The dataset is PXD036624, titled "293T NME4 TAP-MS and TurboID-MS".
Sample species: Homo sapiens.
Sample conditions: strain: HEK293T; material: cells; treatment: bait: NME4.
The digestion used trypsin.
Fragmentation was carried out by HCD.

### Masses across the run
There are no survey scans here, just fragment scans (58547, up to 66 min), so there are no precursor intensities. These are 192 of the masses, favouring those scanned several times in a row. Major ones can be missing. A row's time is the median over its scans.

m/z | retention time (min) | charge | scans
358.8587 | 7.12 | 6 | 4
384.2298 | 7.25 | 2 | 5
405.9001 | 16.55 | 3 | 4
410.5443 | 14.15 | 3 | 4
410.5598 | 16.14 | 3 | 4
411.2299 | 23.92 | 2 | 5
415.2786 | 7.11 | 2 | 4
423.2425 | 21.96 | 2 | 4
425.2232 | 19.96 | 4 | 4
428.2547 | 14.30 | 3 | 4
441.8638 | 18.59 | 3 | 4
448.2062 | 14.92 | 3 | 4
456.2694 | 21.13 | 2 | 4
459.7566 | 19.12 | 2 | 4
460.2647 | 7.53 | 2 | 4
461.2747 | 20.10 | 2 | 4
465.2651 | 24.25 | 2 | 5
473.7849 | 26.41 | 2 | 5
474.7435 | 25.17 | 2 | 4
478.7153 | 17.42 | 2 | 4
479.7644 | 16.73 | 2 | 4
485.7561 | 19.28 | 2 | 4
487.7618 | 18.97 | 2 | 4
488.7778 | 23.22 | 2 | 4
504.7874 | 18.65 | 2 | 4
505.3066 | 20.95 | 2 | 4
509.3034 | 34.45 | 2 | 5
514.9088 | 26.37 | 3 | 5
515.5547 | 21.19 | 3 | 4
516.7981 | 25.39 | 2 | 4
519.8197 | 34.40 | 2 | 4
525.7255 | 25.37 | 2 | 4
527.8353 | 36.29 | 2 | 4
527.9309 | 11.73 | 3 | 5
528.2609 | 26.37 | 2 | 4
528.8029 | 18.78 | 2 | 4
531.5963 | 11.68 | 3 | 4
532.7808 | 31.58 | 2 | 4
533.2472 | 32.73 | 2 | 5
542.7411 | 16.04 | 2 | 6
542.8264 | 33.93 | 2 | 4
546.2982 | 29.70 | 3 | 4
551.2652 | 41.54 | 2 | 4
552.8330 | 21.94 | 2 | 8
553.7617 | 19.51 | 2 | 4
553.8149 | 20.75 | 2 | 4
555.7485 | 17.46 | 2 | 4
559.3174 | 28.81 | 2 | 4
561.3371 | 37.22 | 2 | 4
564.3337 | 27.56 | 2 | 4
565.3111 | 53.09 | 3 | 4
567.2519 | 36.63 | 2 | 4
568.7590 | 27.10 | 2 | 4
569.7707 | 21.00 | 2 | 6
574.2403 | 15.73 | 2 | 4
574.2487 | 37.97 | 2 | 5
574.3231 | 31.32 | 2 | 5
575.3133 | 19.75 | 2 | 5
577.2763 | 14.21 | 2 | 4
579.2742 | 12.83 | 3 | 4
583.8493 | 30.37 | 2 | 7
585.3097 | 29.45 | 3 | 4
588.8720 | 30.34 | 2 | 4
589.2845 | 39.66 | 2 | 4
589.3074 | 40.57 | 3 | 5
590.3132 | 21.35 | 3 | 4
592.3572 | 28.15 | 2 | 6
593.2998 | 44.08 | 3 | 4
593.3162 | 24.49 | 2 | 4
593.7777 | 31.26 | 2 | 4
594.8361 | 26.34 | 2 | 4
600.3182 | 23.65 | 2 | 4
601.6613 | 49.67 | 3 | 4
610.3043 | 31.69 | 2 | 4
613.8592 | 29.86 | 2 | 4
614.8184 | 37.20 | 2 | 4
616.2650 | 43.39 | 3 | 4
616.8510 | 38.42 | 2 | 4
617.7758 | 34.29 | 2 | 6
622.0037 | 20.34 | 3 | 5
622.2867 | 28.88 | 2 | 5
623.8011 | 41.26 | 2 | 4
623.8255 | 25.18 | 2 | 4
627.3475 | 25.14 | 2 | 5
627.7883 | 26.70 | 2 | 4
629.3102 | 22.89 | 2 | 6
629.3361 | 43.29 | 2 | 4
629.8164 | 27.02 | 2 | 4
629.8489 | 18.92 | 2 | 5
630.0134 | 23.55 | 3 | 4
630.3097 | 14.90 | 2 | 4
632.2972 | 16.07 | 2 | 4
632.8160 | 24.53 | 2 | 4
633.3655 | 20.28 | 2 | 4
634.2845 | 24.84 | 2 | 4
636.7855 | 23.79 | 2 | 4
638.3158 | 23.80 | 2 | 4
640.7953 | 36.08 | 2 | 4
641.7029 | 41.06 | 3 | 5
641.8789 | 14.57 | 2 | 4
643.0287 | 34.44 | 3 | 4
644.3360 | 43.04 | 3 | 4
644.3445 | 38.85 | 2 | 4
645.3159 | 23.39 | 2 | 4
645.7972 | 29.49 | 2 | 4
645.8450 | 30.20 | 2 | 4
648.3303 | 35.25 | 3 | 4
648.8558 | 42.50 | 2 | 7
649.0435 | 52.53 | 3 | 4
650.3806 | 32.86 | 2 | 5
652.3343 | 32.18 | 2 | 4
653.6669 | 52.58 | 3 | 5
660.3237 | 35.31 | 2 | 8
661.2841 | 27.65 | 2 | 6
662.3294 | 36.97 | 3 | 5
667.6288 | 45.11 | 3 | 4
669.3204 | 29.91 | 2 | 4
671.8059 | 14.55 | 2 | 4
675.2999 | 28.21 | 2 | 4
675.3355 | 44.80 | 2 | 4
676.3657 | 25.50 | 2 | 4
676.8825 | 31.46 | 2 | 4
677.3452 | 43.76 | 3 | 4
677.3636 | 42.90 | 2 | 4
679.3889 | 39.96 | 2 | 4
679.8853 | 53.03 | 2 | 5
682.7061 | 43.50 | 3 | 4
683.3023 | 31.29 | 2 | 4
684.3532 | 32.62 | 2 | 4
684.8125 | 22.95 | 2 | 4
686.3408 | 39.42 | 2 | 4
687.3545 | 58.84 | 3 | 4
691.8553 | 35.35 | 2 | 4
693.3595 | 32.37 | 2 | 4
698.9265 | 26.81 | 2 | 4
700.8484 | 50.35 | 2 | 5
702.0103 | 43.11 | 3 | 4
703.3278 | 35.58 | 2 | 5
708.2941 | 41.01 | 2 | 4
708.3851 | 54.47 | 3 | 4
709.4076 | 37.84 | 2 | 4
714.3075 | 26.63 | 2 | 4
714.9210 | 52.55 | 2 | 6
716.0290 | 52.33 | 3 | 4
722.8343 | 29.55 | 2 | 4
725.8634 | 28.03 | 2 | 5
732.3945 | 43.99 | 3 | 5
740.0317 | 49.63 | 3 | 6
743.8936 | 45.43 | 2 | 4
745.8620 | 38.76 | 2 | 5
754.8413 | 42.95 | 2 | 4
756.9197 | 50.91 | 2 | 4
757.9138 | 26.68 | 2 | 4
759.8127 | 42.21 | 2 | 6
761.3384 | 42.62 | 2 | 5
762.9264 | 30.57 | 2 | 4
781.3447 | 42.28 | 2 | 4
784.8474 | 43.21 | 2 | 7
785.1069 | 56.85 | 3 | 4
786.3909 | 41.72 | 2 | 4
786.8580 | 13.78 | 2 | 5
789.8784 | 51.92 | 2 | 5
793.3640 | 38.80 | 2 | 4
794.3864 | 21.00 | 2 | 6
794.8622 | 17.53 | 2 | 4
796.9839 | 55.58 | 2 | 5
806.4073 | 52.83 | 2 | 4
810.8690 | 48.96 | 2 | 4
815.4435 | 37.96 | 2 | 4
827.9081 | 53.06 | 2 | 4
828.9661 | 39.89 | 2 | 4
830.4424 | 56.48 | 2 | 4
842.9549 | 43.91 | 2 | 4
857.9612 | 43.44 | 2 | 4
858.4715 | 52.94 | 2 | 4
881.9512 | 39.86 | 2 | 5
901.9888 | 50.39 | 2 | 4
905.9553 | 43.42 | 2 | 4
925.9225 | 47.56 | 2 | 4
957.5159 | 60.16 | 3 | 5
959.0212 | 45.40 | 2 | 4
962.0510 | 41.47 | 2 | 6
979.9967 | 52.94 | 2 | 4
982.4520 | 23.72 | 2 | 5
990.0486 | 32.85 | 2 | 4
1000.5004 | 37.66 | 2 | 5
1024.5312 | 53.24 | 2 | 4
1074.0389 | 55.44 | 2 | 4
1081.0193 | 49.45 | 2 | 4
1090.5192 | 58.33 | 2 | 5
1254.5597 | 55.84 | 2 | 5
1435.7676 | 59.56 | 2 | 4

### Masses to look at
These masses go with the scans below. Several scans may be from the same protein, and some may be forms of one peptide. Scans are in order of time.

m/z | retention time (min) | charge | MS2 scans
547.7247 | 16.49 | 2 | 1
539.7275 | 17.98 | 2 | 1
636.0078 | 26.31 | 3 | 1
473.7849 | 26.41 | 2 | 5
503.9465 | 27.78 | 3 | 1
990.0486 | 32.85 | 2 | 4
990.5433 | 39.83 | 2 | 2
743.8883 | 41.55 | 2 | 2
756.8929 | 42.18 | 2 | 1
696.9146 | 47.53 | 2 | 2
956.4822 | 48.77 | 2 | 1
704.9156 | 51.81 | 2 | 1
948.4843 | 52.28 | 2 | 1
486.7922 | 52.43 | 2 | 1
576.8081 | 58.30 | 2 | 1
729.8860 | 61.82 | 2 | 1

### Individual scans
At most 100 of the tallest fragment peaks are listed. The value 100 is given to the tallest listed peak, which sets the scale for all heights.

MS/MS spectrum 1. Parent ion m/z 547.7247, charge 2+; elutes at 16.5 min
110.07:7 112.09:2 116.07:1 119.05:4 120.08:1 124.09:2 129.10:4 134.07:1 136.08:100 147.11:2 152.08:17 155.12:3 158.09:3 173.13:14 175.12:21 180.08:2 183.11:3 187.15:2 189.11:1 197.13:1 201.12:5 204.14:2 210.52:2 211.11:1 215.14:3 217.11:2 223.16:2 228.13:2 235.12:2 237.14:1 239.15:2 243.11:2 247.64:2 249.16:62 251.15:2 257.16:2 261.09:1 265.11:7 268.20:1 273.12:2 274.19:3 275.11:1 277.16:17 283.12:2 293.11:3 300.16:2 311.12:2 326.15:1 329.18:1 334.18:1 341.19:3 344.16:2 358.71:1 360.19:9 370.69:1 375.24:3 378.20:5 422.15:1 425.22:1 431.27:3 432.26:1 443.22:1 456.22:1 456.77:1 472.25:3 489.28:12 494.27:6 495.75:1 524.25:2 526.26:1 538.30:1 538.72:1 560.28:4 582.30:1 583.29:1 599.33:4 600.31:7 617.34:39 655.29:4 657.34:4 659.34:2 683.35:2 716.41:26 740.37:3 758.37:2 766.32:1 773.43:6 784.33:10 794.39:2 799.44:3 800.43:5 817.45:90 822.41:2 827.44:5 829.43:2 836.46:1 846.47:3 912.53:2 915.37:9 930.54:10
Proposed peptides:
#1 [Acetyl]-HMEMYADR, 75%
#2 something else, 25%
Peak assignments: {"175.12": "y1", "524.25": "y4", "655.29": "y5", "784.33": "y6", "915.37": "y7", "180.08": "b1", "311.12": "b2", "158.09": "y1-NH3", "273.12": "y2-NH3", "344.16": "y3-NH3", "766.32": "y6-H2O", "293.11": "b2-H2O", "422.15": "b3-H2O", "152.08": "a1", "283.12": "a2", "538.72": "precursor-H2O²⁺", "110.07": "imm(H)", "112.09": "imm(R-NH3)", "136.08": "imm(Y)"}

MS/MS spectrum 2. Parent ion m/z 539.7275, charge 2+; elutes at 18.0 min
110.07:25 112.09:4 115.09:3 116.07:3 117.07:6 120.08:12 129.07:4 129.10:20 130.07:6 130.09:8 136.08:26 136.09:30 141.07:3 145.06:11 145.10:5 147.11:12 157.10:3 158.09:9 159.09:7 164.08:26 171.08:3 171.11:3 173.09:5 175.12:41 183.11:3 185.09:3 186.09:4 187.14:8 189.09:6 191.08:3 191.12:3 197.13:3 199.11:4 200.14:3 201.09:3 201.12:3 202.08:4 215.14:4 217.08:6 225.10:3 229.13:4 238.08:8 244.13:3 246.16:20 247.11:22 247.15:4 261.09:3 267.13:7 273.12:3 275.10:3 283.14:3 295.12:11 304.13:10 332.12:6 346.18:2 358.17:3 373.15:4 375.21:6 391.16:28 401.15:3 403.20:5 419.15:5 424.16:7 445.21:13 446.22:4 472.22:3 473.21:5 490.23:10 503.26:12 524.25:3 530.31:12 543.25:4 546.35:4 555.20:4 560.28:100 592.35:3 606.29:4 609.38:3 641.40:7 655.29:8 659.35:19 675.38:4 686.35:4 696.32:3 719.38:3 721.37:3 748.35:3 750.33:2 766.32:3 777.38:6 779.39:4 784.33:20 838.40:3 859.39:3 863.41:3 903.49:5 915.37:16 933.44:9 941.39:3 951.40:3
Proposed peptides:
#1 [Delta:H(2)C(2)]-HMEMYADR, 85%
#2 something else, 15%
Peak assignments: {"175.12": "y1", "524.25": "y4", "655.29": "y5", "784.33": "y6", "915.37": "y7", "164.08": "b1", "295.12": "b2", "424.16": "b3", "555.20": "b4", "158.09": "y1-NH3", "273.12": "y2-NH3", "766.32": "y6-H2O", "136.09": "a1", "267.13": "a2", "110.07": "imm(H)", "112.09": "imm(R-NH3)", "136.08": "imm(Y)"}

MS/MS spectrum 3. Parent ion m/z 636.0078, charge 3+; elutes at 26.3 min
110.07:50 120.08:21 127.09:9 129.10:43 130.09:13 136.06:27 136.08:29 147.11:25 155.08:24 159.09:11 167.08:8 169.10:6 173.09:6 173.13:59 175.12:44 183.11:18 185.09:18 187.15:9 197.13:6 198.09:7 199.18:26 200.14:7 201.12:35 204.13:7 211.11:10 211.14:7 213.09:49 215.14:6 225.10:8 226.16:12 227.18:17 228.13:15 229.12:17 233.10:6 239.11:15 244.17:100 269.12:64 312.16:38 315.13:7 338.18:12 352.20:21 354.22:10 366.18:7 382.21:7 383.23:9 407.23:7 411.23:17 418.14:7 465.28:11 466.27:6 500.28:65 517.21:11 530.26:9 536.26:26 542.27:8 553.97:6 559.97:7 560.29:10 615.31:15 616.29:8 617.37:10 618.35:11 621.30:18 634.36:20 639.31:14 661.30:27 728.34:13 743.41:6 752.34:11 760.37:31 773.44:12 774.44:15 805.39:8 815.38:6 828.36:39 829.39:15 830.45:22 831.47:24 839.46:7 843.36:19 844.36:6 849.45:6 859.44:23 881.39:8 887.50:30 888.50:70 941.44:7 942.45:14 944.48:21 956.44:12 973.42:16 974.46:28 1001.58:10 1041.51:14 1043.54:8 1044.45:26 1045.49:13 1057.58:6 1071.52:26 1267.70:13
Proposed peptides:
#1 [Acetyl]-SVHSSVPLLNSKDPIDR, 85%
#2 something else, 15%
Peak assignments: {"175.12": "y1", "500.28": "y4", "615.31": "y5", "743.41": "y6", "830.45": "y7", "944.48": "y8", "1057.58": "y9", "1267.70": "y11", "634.36": "y11²⁺", "839.46": "y15²⁺", "559.97": "y15³⁺", "229.12": "b2", "366.18": "b3", "639.31": "b6", "849.45": "b8", "211.11": "b2-H2O", "621.30": "b6-H2O", "201.12": "a2", "338.18": "a3", "110.07": "imm(H)"}

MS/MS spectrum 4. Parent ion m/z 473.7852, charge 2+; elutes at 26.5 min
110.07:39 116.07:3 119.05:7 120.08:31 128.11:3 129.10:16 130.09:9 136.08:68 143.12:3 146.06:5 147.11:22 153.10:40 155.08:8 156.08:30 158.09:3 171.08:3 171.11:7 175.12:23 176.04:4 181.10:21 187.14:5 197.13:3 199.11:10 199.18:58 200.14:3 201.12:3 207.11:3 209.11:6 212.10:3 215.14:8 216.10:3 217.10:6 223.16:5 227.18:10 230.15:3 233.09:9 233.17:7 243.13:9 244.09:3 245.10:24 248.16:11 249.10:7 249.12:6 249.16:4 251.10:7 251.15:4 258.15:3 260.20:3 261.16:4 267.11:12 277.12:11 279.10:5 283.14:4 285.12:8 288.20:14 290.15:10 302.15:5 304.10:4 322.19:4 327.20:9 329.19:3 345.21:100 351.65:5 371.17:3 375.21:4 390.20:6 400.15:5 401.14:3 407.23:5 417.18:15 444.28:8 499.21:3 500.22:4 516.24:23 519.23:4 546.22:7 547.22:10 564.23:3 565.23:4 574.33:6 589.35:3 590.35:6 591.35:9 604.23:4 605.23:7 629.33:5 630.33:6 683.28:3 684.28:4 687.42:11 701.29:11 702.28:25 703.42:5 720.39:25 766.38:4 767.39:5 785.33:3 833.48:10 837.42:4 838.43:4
Proposed peptides:
#1 IIEFVPTK, 99%
Peak assignments: {"147.11": "y1", "248.16": "y2", "345.21": "y3", "444.28": "y4", "591.35": "y5", "720.39": "y6", "833.48": "y7", "227.18": "b2", "129.10": "y1-H2O", "130.09": "y1-NH3", "230.15": "y2-H2O", "327.20": "y3-H2O", "199.18": "a2", "390.20": "int IEF", "120.08": "imm(F)"}

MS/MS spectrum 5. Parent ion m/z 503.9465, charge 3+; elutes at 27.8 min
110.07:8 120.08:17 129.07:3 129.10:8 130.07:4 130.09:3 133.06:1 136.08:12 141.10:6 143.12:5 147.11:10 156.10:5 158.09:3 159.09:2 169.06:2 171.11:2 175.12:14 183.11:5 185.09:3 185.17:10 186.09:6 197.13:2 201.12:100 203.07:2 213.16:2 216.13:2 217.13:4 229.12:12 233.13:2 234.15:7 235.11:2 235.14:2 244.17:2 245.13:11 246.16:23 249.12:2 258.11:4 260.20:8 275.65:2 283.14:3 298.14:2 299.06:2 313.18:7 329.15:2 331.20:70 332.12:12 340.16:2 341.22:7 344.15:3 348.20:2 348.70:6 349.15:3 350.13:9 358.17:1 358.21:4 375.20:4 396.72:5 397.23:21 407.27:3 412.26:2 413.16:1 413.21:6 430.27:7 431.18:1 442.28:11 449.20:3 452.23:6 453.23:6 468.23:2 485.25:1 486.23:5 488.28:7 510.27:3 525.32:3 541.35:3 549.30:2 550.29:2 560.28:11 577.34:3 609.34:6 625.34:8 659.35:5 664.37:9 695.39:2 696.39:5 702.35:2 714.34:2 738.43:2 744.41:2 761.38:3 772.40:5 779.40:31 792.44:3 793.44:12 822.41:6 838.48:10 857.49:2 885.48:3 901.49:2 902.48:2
Proposed peptides:
#1 [Acetyl]-RVDPVYIHLAER, 30%
#2 something else, 70%
Peak assignments: {"175.12": "y1", "375.20": "y3", "488.28": "y4", "625.34": "y5", "738.43": "y6", "901.49": "y7", "413.21": "b3", "510.27": "b4", "609.34": "b5", "772.40": "b6", "885.48": "b7", "158.09": "y1-NH3", "358.17": "y3-NH3", "659.35": "b11-H2O²⁺", "744.41": "a6", "857.49": "a7", "110.07": "imm(H)", "136.08": "imm(Y)"}

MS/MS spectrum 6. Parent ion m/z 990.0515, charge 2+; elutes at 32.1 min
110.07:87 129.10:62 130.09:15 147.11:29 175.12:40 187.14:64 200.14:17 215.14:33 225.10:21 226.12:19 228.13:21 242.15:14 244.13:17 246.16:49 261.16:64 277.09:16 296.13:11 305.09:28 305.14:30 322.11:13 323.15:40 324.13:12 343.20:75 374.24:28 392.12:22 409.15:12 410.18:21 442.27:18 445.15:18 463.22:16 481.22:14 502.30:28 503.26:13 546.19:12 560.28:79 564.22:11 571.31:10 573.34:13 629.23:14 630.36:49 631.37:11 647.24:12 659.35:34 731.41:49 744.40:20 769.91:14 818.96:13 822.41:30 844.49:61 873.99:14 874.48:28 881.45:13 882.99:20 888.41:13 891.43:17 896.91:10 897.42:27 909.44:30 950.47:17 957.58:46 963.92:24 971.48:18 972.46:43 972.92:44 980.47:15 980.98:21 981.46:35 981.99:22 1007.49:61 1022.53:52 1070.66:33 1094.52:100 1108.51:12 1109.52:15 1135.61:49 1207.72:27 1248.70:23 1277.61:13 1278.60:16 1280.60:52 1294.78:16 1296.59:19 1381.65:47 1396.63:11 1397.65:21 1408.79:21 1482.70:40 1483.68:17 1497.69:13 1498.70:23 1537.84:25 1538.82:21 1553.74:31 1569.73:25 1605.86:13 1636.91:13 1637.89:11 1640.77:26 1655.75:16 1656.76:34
Proposed peptides:
#1 TIQVENSHLILTGAGALNK, 99%
Peak assignments: {"147.11": "y1", "261.16": "y2", "374.24": "y3", "502.30": "y5", "573.34": "y6", "630.36": "y7", "731.41": "y8", "844.49": "y9", "957.58": "y10", "1070.66": "y11", "1207.72": "y12", "1408.79": "y14", "1537.84": "y15", "1636.91": "y16", "818.96": "y16²⁺", "882.99": "y17²⁺", "215.14": "b2", "343.20": "b3", "442.27": "b4", "571.31": "b5", "909.44": "b8", "1022.53": "b9", "1135.61": "b10", "1248.70": "b11", "1605.86": "b16", "129.10": "y1-H2O", "130.09": "y1-NH3", "244.13": "y2-NH3", "873.99": "y17-H2O²⁺", "874.48": "y17-NH3²⁺", "891.43": "b8-H2O", "503.26": "b9-NH3²⁺", "187.14": "a2", "881.45": "a8", "242.15": "int GAL", "110.07": "imm(H)"}

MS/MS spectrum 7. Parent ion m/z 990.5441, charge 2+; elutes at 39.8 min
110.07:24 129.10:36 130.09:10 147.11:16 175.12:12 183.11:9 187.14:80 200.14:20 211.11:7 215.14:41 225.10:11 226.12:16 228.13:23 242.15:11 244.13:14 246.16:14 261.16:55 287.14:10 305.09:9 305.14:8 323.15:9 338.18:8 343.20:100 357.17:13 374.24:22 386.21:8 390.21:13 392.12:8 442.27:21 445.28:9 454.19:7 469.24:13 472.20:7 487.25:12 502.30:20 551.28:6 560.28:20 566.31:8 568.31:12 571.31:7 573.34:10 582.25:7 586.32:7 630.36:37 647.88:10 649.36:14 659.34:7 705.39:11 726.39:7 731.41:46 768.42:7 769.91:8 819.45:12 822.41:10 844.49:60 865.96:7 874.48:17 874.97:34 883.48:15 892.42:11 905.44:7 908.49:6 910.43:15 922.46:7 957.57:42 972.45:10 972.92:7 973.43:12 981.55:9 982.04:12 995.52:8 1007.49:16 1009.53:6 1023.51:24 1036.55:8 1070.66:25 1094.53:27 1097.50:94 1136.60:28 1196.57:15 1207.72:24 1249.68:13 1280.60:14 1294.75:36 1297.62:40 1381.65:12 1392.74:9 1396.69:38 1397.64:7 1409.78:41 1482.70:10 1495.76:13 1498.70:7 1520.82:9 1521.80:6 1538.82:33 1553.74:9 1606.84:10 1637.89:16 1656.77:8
Compared with scan 6, the neutral mass is about 0.99 Da heavier. The peaks in common include scan 6's y5, y6, y7, y8, y9, y10, y11 and y12. Moved by the same mass: that scan's b8 to 910.43, b9 to 1023.51, b10 to 1136.60, b11 to 1249.68, b16 to 1606.84.
Proposed peptides:
#1 TIQVEN[Deamidated]SHLILTGAGALNK, 99%
Peak assignments: {"147.11": "y1", "261.16": "y2", "374.24": "y3", "445.28": "y4", "502.30": "y5", "573.34": "y6", "630.36": "y7", "731.41": "y8", "844.49": "y9", "957.57": "y10", "1070.66": "y11", "1207.72": "y12", "1294.75": "y13", "647.88": "y13²⁺", "1409.78": "y14", "705.39": "y14²⁺", "1538.82": "y15", "769.91": "y15²⁺", "1637.89": "y16", "819.45": "y16²⁺", "883.48": "y17²⁺", "215.14": "b2", "343.20": "b3", "442.27": "b4", "571.31": "b5", "910.43": "b8", "1023.51": "b9", "1136.60": "b10", "1249.68": "b11", "1606.84": "b16", "129.10": "y1-H2O", "130.09": "y1-NH3", "244.13": "y2-NH3", "1392.74": "y14-NH3", "1520.82": "y15-H2O", "1521.80": "y15-NH3", "874.48": "y17-H2O²⁺", "874.97": "y17-NH3²⁺", "892.42": "b8-H2O", "908.49": "b18-H2O²⁺", "187.14": "a2", "995.52": "a9", "982.04": "precursor-NH3²⁺", "200.14": "int QV-CO", "225.10": "int SH", "228.13": "int QV", "242.15": "int IQ", "287.14": "int TGAG", "338.18": "int SHL", "357.17": "int QVE", "110.07": "imm(H)"}

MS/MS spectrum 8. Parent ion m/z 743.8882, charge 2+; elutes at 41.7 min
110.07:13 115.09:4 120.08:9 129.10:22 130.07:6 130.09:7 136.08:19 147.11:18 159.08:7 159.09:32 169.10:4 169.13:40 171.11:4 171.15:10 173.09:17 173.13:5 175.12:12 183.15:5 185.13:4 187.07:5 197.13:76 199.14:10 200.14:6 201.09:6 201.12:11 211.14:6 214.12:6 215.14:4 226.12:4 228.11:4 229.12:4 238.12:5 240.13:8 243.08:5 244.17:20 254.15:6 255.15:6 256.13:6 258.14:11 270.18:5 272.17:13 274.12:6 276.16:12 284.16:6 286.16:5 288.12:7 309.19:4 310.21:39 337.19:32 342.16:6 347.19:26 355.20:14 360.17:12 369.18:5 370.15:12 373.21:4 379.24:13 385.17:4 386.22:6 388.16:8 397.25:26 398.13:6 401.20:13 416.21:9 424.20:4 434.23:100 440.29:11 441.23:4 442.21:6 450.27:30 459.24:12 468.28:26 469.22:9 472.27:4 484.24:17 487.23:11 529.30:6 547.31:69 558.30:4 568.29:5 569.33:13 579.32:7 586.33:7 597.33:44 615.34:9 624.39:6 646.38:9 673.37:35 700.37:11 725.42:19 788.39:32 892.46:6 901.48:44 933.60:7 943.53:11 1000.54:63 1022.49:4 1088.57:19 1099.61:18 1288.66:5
Proposed peptides:
#1 GGSWVVIDSSINPR, 99%
Peak assignments: {"175.12": "y1", "272.17": "y2", "386.22": "y3", "586.33": "y5", "673.37": "y6", "788.39": "y7", "901.48": "y8", "1000.54": "y9", "1099.61": "y10", "388.16": "b4", "487.23": "b5", "255.15": "y2-NH3", "370.15": "b4-H2O", "469.22": "b5-H2O", "568.29": "b6-H2O", "360.17": "a4", "459.24": "a5", "159.09": "imm(W)"}

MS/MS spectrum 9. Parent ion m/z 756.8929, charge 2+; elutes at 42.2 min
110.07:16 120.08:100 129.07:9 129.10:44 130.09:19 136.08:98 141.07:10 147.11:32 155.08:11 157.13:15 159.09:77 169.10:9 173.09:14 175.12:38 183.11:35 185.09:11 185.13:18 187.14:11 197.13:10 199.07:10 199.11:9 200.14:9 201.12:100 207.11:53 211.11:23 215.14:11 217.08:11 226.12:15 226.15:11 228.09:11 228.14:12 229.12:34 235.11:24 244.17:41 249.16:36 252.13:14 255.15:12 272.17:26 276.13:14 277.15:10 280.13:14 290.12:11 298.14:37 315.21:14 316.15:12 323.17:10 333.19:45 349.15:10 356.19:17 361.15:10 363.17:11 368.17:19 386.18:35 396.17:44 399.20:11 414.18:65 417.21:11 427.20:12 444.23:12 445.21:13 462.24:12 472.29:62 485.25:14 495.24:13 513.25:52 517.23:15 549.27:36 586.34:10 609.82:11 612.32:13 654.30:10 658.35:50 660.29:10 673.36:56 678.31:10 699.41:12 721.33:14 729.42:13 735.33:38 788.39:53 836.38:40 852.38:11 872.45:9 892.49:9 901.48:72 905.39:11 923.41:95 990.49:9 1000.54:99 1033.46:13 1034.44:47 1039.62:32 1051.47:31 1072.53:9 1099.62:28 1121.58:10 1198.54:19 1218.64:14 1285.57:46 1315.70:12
Compared with scan 8, this peptide measures about 26.01 Da heavier. The peaks in common include scan 8's y1, y2, y5, y6, y7, y8, y9 and y10. Moved by the same mass: that scan's b4 to 414.18, b5 to 513.25.
Proposed peptides:
#1 [Delta:H(2)C(2)]-GGSWVVIDSSINPR, 85%
#2 something else, 15%
Peak assignments: {"175.12": "y1", "272.17": "y2", "586.34": "y5", "673.36": "y6", "788.39": "y7", "901.48": "y8", "1000.54": "y9", "1099.62": "y10", "141.07": "b2", "414.18": "b4", "513.25": "b5", "612.32": "b6", "255.15": "y2-NH3", "396.17": "b4-H2O", "495.24": "b5-H2O", "485.25": "a5", "298.14": "int IDS-H2O", "316.15": "int IDS", "159.09": "imm(W)"}

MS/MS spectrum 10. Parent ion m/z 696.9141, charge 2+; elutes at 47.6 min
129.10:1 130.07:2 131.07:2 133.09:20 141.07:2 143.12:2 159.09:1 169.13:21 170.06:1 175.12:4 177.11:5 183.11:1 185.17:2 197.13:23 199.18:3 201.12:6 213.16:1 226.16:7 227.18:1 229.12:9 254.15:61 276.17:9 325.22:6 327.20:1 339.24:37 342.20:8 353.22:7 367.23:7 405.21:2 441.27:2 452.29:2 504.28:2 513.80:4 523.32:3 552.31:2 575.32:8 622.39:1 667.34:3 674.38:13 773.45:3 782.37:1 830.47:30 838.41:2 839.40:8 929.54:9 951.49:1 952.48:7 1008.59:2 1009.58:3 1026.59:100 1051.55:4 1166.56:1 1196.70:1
Proposed peptides:
#1 [Delta:H(2)C(2)]-LGGIPVGVVAVETR, 85%
#2 something else, 15%
Peak assignments: {"175.12": "y1", "276.17": "y2", "405.21": "y3", "504.28": "y4", "575.32": "y5", "674.38": "y6", "773.45": "y7", "830.47": "y8", "929.54": "y9", "1026.59": "y10", "513.80": "y10²⁺", "1196.70": "y12", "197.13": "b2", "254.15": "b3", "367.23": "b4", "1008.59": "y10-H2O", "1009.58": "y10-NH3", "169.13": "a2", "226.16": "a3", "339.24": "a4", "201.12": "int VE-CO", "229.12": "int VE", "327.20": "int GVVA", "353.22": "int PVGV", "452.29": "int PVGVV", "523.32": "int PVGVVA"}

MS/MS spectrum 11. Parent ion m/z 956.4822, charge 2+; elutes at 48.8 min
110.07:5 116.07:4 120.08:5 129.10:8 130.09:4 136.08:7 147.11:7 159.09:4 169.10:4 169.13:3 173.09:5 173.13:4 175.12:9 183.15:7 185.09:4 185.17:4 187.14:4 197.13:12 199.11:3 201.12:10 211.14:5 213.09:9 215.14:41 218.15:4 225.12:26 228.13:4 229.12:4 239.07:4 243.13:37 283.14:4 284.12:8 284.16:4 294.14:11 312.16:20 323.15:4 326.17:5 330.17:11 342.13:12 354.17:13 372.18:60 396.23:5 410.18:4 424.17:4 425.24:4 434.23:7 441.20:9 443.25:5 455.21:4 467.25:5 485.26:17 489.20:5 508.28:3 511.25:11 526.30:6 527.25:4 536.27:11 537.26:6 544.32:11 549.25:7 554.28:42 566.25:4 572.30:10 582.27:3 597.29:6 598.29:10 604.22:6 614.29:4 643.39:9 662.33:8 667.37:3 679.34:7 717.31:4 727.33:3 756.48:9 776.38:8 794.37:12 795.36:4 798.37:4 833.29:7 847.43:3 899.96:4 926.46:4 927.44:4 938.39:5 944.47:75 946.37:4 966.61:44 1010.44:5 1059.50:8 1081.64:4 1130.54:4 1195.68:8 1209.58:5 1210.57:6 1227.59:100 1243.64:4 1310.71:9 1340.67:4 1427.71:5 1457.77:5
Proposed peptides:
#1 [Acetyl]-TVELSIPADPANLDSEAK, 85%
#2 something else, 15%
Peak assignments: {"147.11": "y1", "218.15": "y2", "434.23": "y4", "662.33": "y6", "776.38": "y7", "847.43": "y8", "944.47": "y9", "1059.50": "y10", "1130.54": "y11", "1227.59": "y12", "614.29": "y12²⁺", "1340.67": "y13", "1427.71": "y14", "243.13": "b2", "372.18": "b3", "485.26": "b4", "572.30": "b5", "129.10": "y1-H2O", "130.09": "y1-NH3", "201.12": "y2-NH3", "330.17": "y3-NH3", "926.46": "y9-H2O", "927.44": "y9-NH3", "1209.58": "y12-H2O", "1210.57": "y12-NH3", "225.12": "b2-H2O", "354.17": "b3-H2O", "467.25": "b4-H2O", "554.28": "b5-H2O", "667.37": "b6-H2O", "116.07": "a1", "215.14": "a2", "169.10": "int PA", "183.15": "int IP-CO", "185.09": "int DP-CO", "211.14": "int IP", "213.09": "int DP", "228.13": "int NL", "229.12": "int VE", "283.14": "int PAN", "284.12": "int PAD", "396.23": "int PANL", "443.25": "int ELSI", "511.25": "int PANLD", "566.25": "int PADPAN"}

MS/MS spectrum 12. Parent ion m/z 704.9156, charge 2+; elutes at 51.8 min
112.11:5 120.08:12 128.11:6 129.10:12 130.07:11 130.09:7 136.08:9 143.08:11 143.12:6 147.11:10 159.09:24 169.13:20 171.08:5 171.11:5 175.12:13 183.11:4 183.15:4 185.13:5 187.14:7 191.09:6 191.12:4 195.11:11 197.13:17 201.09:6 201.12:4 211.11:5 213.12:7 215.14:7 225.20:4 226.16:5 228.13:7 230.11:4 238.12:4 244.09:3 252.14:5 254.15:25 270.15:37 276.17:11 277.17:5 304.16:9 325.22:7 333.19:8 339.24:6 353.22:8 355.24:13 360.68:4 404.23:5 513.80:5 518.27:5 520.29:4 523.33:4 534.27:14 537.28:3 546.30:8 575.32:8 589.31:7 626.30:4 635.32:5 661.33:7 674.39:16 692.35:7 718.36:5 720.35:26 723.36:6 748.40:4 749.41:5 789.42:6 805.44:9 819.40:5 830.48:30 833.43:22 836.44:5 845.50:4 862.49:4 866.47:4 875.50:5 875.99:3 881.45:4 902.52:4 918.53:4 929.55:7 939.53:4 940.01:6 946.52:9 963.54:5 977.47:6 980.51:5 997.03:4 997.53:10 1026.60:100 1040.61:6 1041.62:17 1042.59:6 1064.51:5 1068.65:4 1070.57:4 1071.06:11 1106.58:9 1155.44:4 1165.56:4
Compared with scan 10, the neutral mass is about 16.00 Da heavier. The peaks in common include that scan's y1, y2, y5, y6, y8, y9, y10 and y10²⁺. Moved by the same mass: that scan's b3 to 270.15.
Proposed peptides:
#1 [Acetyl]-LGGIPVGVVAVETR, 85%
#2 something else, 15%
Peak assignments: {"175.12": "y1", "276.17": "y2", "575.32": "y5", "674.39": "y6", "830.48": "y8", "929.55": "y9", "1026.60": "y10", "513.80": "y10²⁺", "213.12": "b2", "270.15": "b3", "195.11": "b2-H2O", "252.14": "b3-H2O", "128.11": "a1", "185.13": "a2", "228.13": "int GGI", "254.15": "int PVG", "353.22": "int PVGV", "355.24": "int VGVV", "523.33": "int PVGVVA"}

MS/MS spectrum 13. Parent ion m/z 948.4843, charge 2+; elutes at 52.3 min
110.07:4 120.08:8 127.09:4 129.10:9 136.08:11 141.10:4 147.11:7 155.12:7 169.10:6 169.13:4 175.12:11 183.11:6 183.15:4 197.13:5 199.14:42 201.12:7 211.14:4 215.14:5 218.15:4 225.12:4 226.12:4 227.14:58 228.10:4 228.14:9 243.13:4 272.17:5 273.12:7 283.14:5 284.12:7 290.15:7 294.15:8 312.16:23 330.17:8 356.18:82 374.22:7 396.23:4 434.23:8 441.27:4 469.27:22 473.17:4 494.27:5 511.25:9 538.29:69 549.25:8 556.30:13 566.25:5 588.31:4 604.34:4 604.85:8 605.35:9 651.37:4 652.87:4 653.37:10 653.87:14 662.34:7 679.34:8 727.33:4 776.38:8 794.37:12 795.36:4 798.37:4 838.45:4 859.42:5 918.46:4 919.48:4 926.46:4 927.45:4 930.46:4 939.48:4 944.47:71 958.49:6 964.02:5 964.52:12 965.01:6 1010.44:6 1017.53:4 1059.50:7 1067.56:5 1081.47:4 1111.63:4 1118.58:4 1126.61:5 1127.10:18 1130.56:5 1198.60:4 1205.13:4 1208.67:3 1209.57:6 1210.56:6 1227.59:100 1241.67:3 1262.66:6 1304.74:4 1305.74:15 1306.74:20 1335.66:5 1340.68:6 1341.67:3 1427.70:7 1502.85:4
Relative to scan 11, the neutral mass is about 16.00 Da lighter. The peaks in common include scan 11's y4, y6, y7, y9, y10, y12, y13 and y14. Shifted by that mass: scan 11's b2 to 227.14, b3 to 356.18, b4 to 469.27, b5 to 556.30.
Proposed peptides:
#1 [Delta:H(2)C(2)]-TVELSIPADPANLDSEAK, 90%
Peak assignments: {"147.11": "y1", "218.15": "y2", "434.23": "y4", "549.25": "y5", "662.34": "y6", "776.38": "y7", "944.47": "y9", "1059.50": "y10", "1227.59": "y12", "1340.68": "y13", "1427.70": "y14", "227.14": "b2", "356.18": "b3", "469.27": "b4", "556.30": "b5", "129.10": "y1-H2O", "201.12": "y2-NH3", "330.17": "y3-NH3", "926.46": "y9-H2O", "927.45": "y9-NH3", "1209.57": "y12-H2O", "1210.56": "y12-NH3", "538.29": "b5-H2O", "651.37": "b6-H2O", "199.14": "a2", "441.27": "a4", "939.48": "precursor-H2O²⁺", "141.10": "int PA-CO", "169.10": "int PA", "183.15": "int IP-CO", "211.14": "int IP", "215.14": "int EL-CO", "225.12": "int EL-H2O", "228.14": "int NL", "243.13": "int EL", "283.14": "int PAN", "284.12": "int PAD", "396.23": "int PANL", "511.25": "int PANLD"}

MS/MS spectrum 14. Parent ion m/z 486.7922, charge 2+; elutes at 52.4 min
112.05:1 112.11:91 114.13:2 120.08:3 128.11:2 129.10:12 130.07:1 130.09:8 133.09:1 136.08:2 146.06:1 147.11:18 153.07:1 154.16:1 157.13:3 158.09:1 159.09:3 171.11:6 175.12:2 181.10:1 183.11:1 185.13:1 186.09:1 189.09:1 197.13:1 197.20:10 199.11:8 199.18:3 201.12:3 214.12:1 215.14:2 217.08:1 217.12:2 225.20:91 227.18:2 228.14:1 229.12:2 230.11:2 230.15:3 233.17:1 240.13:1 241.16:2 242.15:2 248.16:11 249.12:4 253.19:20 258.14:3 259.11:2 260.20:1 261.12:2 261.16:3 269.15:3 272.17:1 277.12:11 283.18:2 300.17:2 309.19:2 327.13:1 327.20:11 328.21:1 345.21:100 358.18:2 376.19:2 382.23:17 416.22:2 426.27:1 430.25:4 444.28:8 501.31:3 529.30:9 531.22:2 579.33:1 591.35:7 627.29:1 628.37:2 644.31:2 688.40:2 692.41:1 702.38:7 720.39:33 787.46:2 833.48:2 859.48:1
Compared with scan 4, the neutral mass is about 26.01 Da heavier. Shared peaks include that scan's y1, y2, y3, y4, y5, y6 and y7. Shifted by that mass: scan 4's b2 to 253.19.
Proposed peptides:
#1 [Delta:H(2)C(2)]-IIEFVPTK, 90%
Peak assignments: {"147.11": "y1", "248.16": "y2", "345.21": "y3", "444.28": "y4", "591.35": "y5", "720.39": "y6", "833.48": "y7", "253.19": "b2", "382.23": "b3", "529.30": "b4", "628.37": "b5", "129.10": "y1-H2O", "130.09": "y1-NH3", "230.15": "y2-H2O", "327.20": "y3-H2O", "426.27": "y4-H2O", "702.38": "y6-H2O", "112.11": "a1", "225.20": "a2", "501.31": "a4", "171.11": "int PT-CO", "181.10": "int PT-H2O", "197.13": "int VP", "199.11": "int PT", "249.12": "int EF-CO", "259.11": "int EF-H2O", "277.12": "int EF", "358.18": "int EFV-H2O", "376.19": "int EFV", "120.08": "imm(F)"}

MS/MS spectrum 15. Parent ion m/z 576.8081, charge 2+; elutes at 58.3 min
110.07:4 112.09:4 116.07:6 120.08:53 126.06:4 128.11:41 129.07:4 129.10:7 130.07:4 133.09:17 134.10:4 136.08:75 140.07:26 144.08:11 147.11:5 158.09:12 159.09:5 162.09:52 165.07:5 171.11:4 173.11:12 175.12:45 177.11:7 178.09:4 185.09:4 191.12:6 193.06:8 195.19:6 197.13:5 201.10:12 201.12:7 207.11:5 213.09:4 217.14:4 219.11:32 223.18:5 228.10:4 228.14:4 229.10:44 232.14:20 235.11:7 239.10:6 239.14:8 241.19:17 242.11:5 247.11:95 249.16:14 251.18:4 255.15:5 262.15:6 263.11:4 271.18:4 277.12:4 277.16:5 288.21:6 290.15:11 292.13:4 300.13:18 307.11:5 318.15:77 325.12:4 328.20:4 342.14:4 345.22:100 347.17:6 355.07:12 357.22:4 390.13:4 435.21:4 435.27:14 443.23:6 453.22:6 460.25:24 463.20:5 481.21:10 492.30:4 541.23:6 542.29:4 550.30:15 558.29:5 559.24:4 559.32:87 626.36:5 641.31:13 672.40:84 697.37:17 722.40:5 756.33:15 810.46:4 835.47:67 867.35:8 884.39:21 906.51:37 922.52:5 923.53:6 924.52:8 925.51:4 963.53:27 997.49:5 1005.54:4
Proposed peptides:
#1 [Acetyl]-FGAYIVDGLR, 85%
#2 something else, 15%
Peak assignments: {"175.12": "y1", "288.21": "y2", "345.22": "y3", "460.25": "y4", "559.32": "y5", "672.40": "y6", "835.47": "y7", "906.51": "y8", "963.53": "y9", "247.11": "b2", "318.15": "b3", "481.21": "b4", "158.09": "y1-NH3", "271.18": "y2-NH3", "328.20": "y3-NH3", "443.23": "y4-NH3", "542.29": "y5-NH3", "229.10": "b2-H2O", "300.13": "b3-H2O", "463.20": "b4-H2O", "162.09": "a1", "219.11": "a2", "290.15": "a3", "453.22": "a4", "129.07": "int GA", "171.11": "int GL", "207.11": "int AY-CO", "235.11": "int AY", "249.16": "int YI-CO", "277.16": "int YI", "292.13": "int GAY", "112.09": "imm(R-NH3)", "120.08": "imm(F)", "136.08": "imm(Y)"}

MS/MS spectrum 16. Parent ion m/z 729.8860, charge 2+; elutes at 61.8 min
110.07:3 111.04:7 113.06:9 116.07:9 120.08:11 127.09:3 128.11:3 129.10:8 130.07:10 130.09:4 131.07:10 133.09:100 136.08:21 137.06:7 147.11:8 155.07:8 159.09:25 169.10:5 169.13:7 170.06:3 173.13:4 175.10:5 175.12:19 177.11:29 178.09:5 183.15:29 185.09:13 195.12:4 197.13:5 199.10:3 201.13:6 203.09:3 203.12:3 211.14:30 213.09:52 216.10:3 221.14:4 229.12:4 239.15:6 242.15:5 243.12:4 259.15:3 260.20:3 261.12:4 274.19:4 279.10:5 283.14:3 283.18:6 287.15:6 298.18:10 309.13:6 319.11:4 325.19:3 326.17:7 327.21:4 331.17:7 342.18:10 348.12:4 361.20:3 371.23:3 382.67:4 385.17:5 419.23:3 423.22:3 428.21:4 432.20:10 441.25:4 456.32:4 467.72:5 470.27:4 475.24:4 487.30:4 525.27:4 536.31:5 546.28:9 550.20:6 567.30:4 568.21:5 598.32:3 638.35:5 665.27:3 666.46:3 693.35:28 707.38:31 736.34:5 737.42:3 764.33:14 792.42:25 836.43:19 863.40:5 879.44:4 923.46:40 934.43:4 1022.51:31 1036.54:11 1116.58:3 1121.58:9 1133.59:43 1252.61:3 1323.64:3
Proposed peptides:
#1 [Delta:H(2)C(2)]-EGLPLMVFANWR, 90%
Peak assignments: {"175.12": "y1", "361.20": "y2", "475.24": "y3", "546.28": "y4", "693.35": "y5", "792.42": "y6", "923.46": "y7", "1036.54": "y8", "1133.59": "y9", "567.30": "y9²⁺", "213.09": "b2", "326.17": "b3", "423.22": "b4", "536.31": "b5", "1116.58": "y9-NH3", "185.09": "a2", "298.18": "a3", "342.18": "int PLM", "441.25": "int PLMV", "120.08": "imm(F)", "159.09": "imm(W)"}

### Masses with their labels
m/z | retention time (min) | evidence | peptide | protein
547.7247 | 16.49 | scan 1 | [Acetyl]-HMEMYADR (uncertain) | ACACA, if the peptide is right
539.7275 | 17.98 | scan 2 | [Delta:H(2)C(2)]-HMEMYADR | ACACA
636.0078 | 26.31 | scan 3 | [Acetyl]-SVHSSVPLLNSKDPIDR | ACACA
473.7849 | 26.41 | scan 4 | IIEFVPTK | ACACA
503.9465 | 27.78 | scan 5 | [Acetyl]-RVDPVYIHLAER (only a guess) | ACACA, if the peptide is right
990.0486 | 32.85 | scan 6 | TIQVENSHLILTGAGALNK | ACACA
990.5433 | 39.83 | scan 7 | TIQVEN[Deamidated]SHLILTGAGALNK | ACACA
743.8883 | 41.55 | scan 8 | GGSWVVIDSSINPR | ACACA
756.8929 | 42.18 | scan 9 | [Delta:H(2)C(2)]-GGSWVVIDSSINPR | ACACA
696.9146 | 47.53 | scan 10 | [Delta:H(2)C(2)]-LGGIPVGVVAVETR | ACACA
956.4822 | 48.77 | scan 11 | [Acetyl]-TVELSIPADPANLDSEAK | ACACA
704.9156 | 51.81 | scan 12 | [Acetyl]-LGGIPVGVVAVETR | ACACA
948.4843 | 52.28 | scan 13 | [Delta:H(2)C(2)]-TVELSIPADPANLDSEAK | ACACA
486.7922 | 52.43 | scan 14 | [Delta:H(2)C(2)]-IIEFVPTK | ACACA
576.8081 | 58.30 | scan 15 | [Acetyl]-FGAYIVDGLR | ACACA (or a close relative)
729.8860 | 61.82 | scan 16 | [Delta:H(2)C(2)]-EGLPLMVFANWR | ACACA

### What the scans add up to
- Scans 2, 3, 4, 6, 7, 8, 9, 10, 11, 12, 13, 14, 15 and 16: 9 peptides of Acetyl-CoA carboxylase 1 (ACACA, Q13085). These scans cover residues 1838-1856, 1905-1929, 1978-2009, 2036-2047, 2063-2072 and 2090-2111 of its 2346 residues. 1 of the peptides could also come from a close relative. Scans 1 and 5 may belong here too.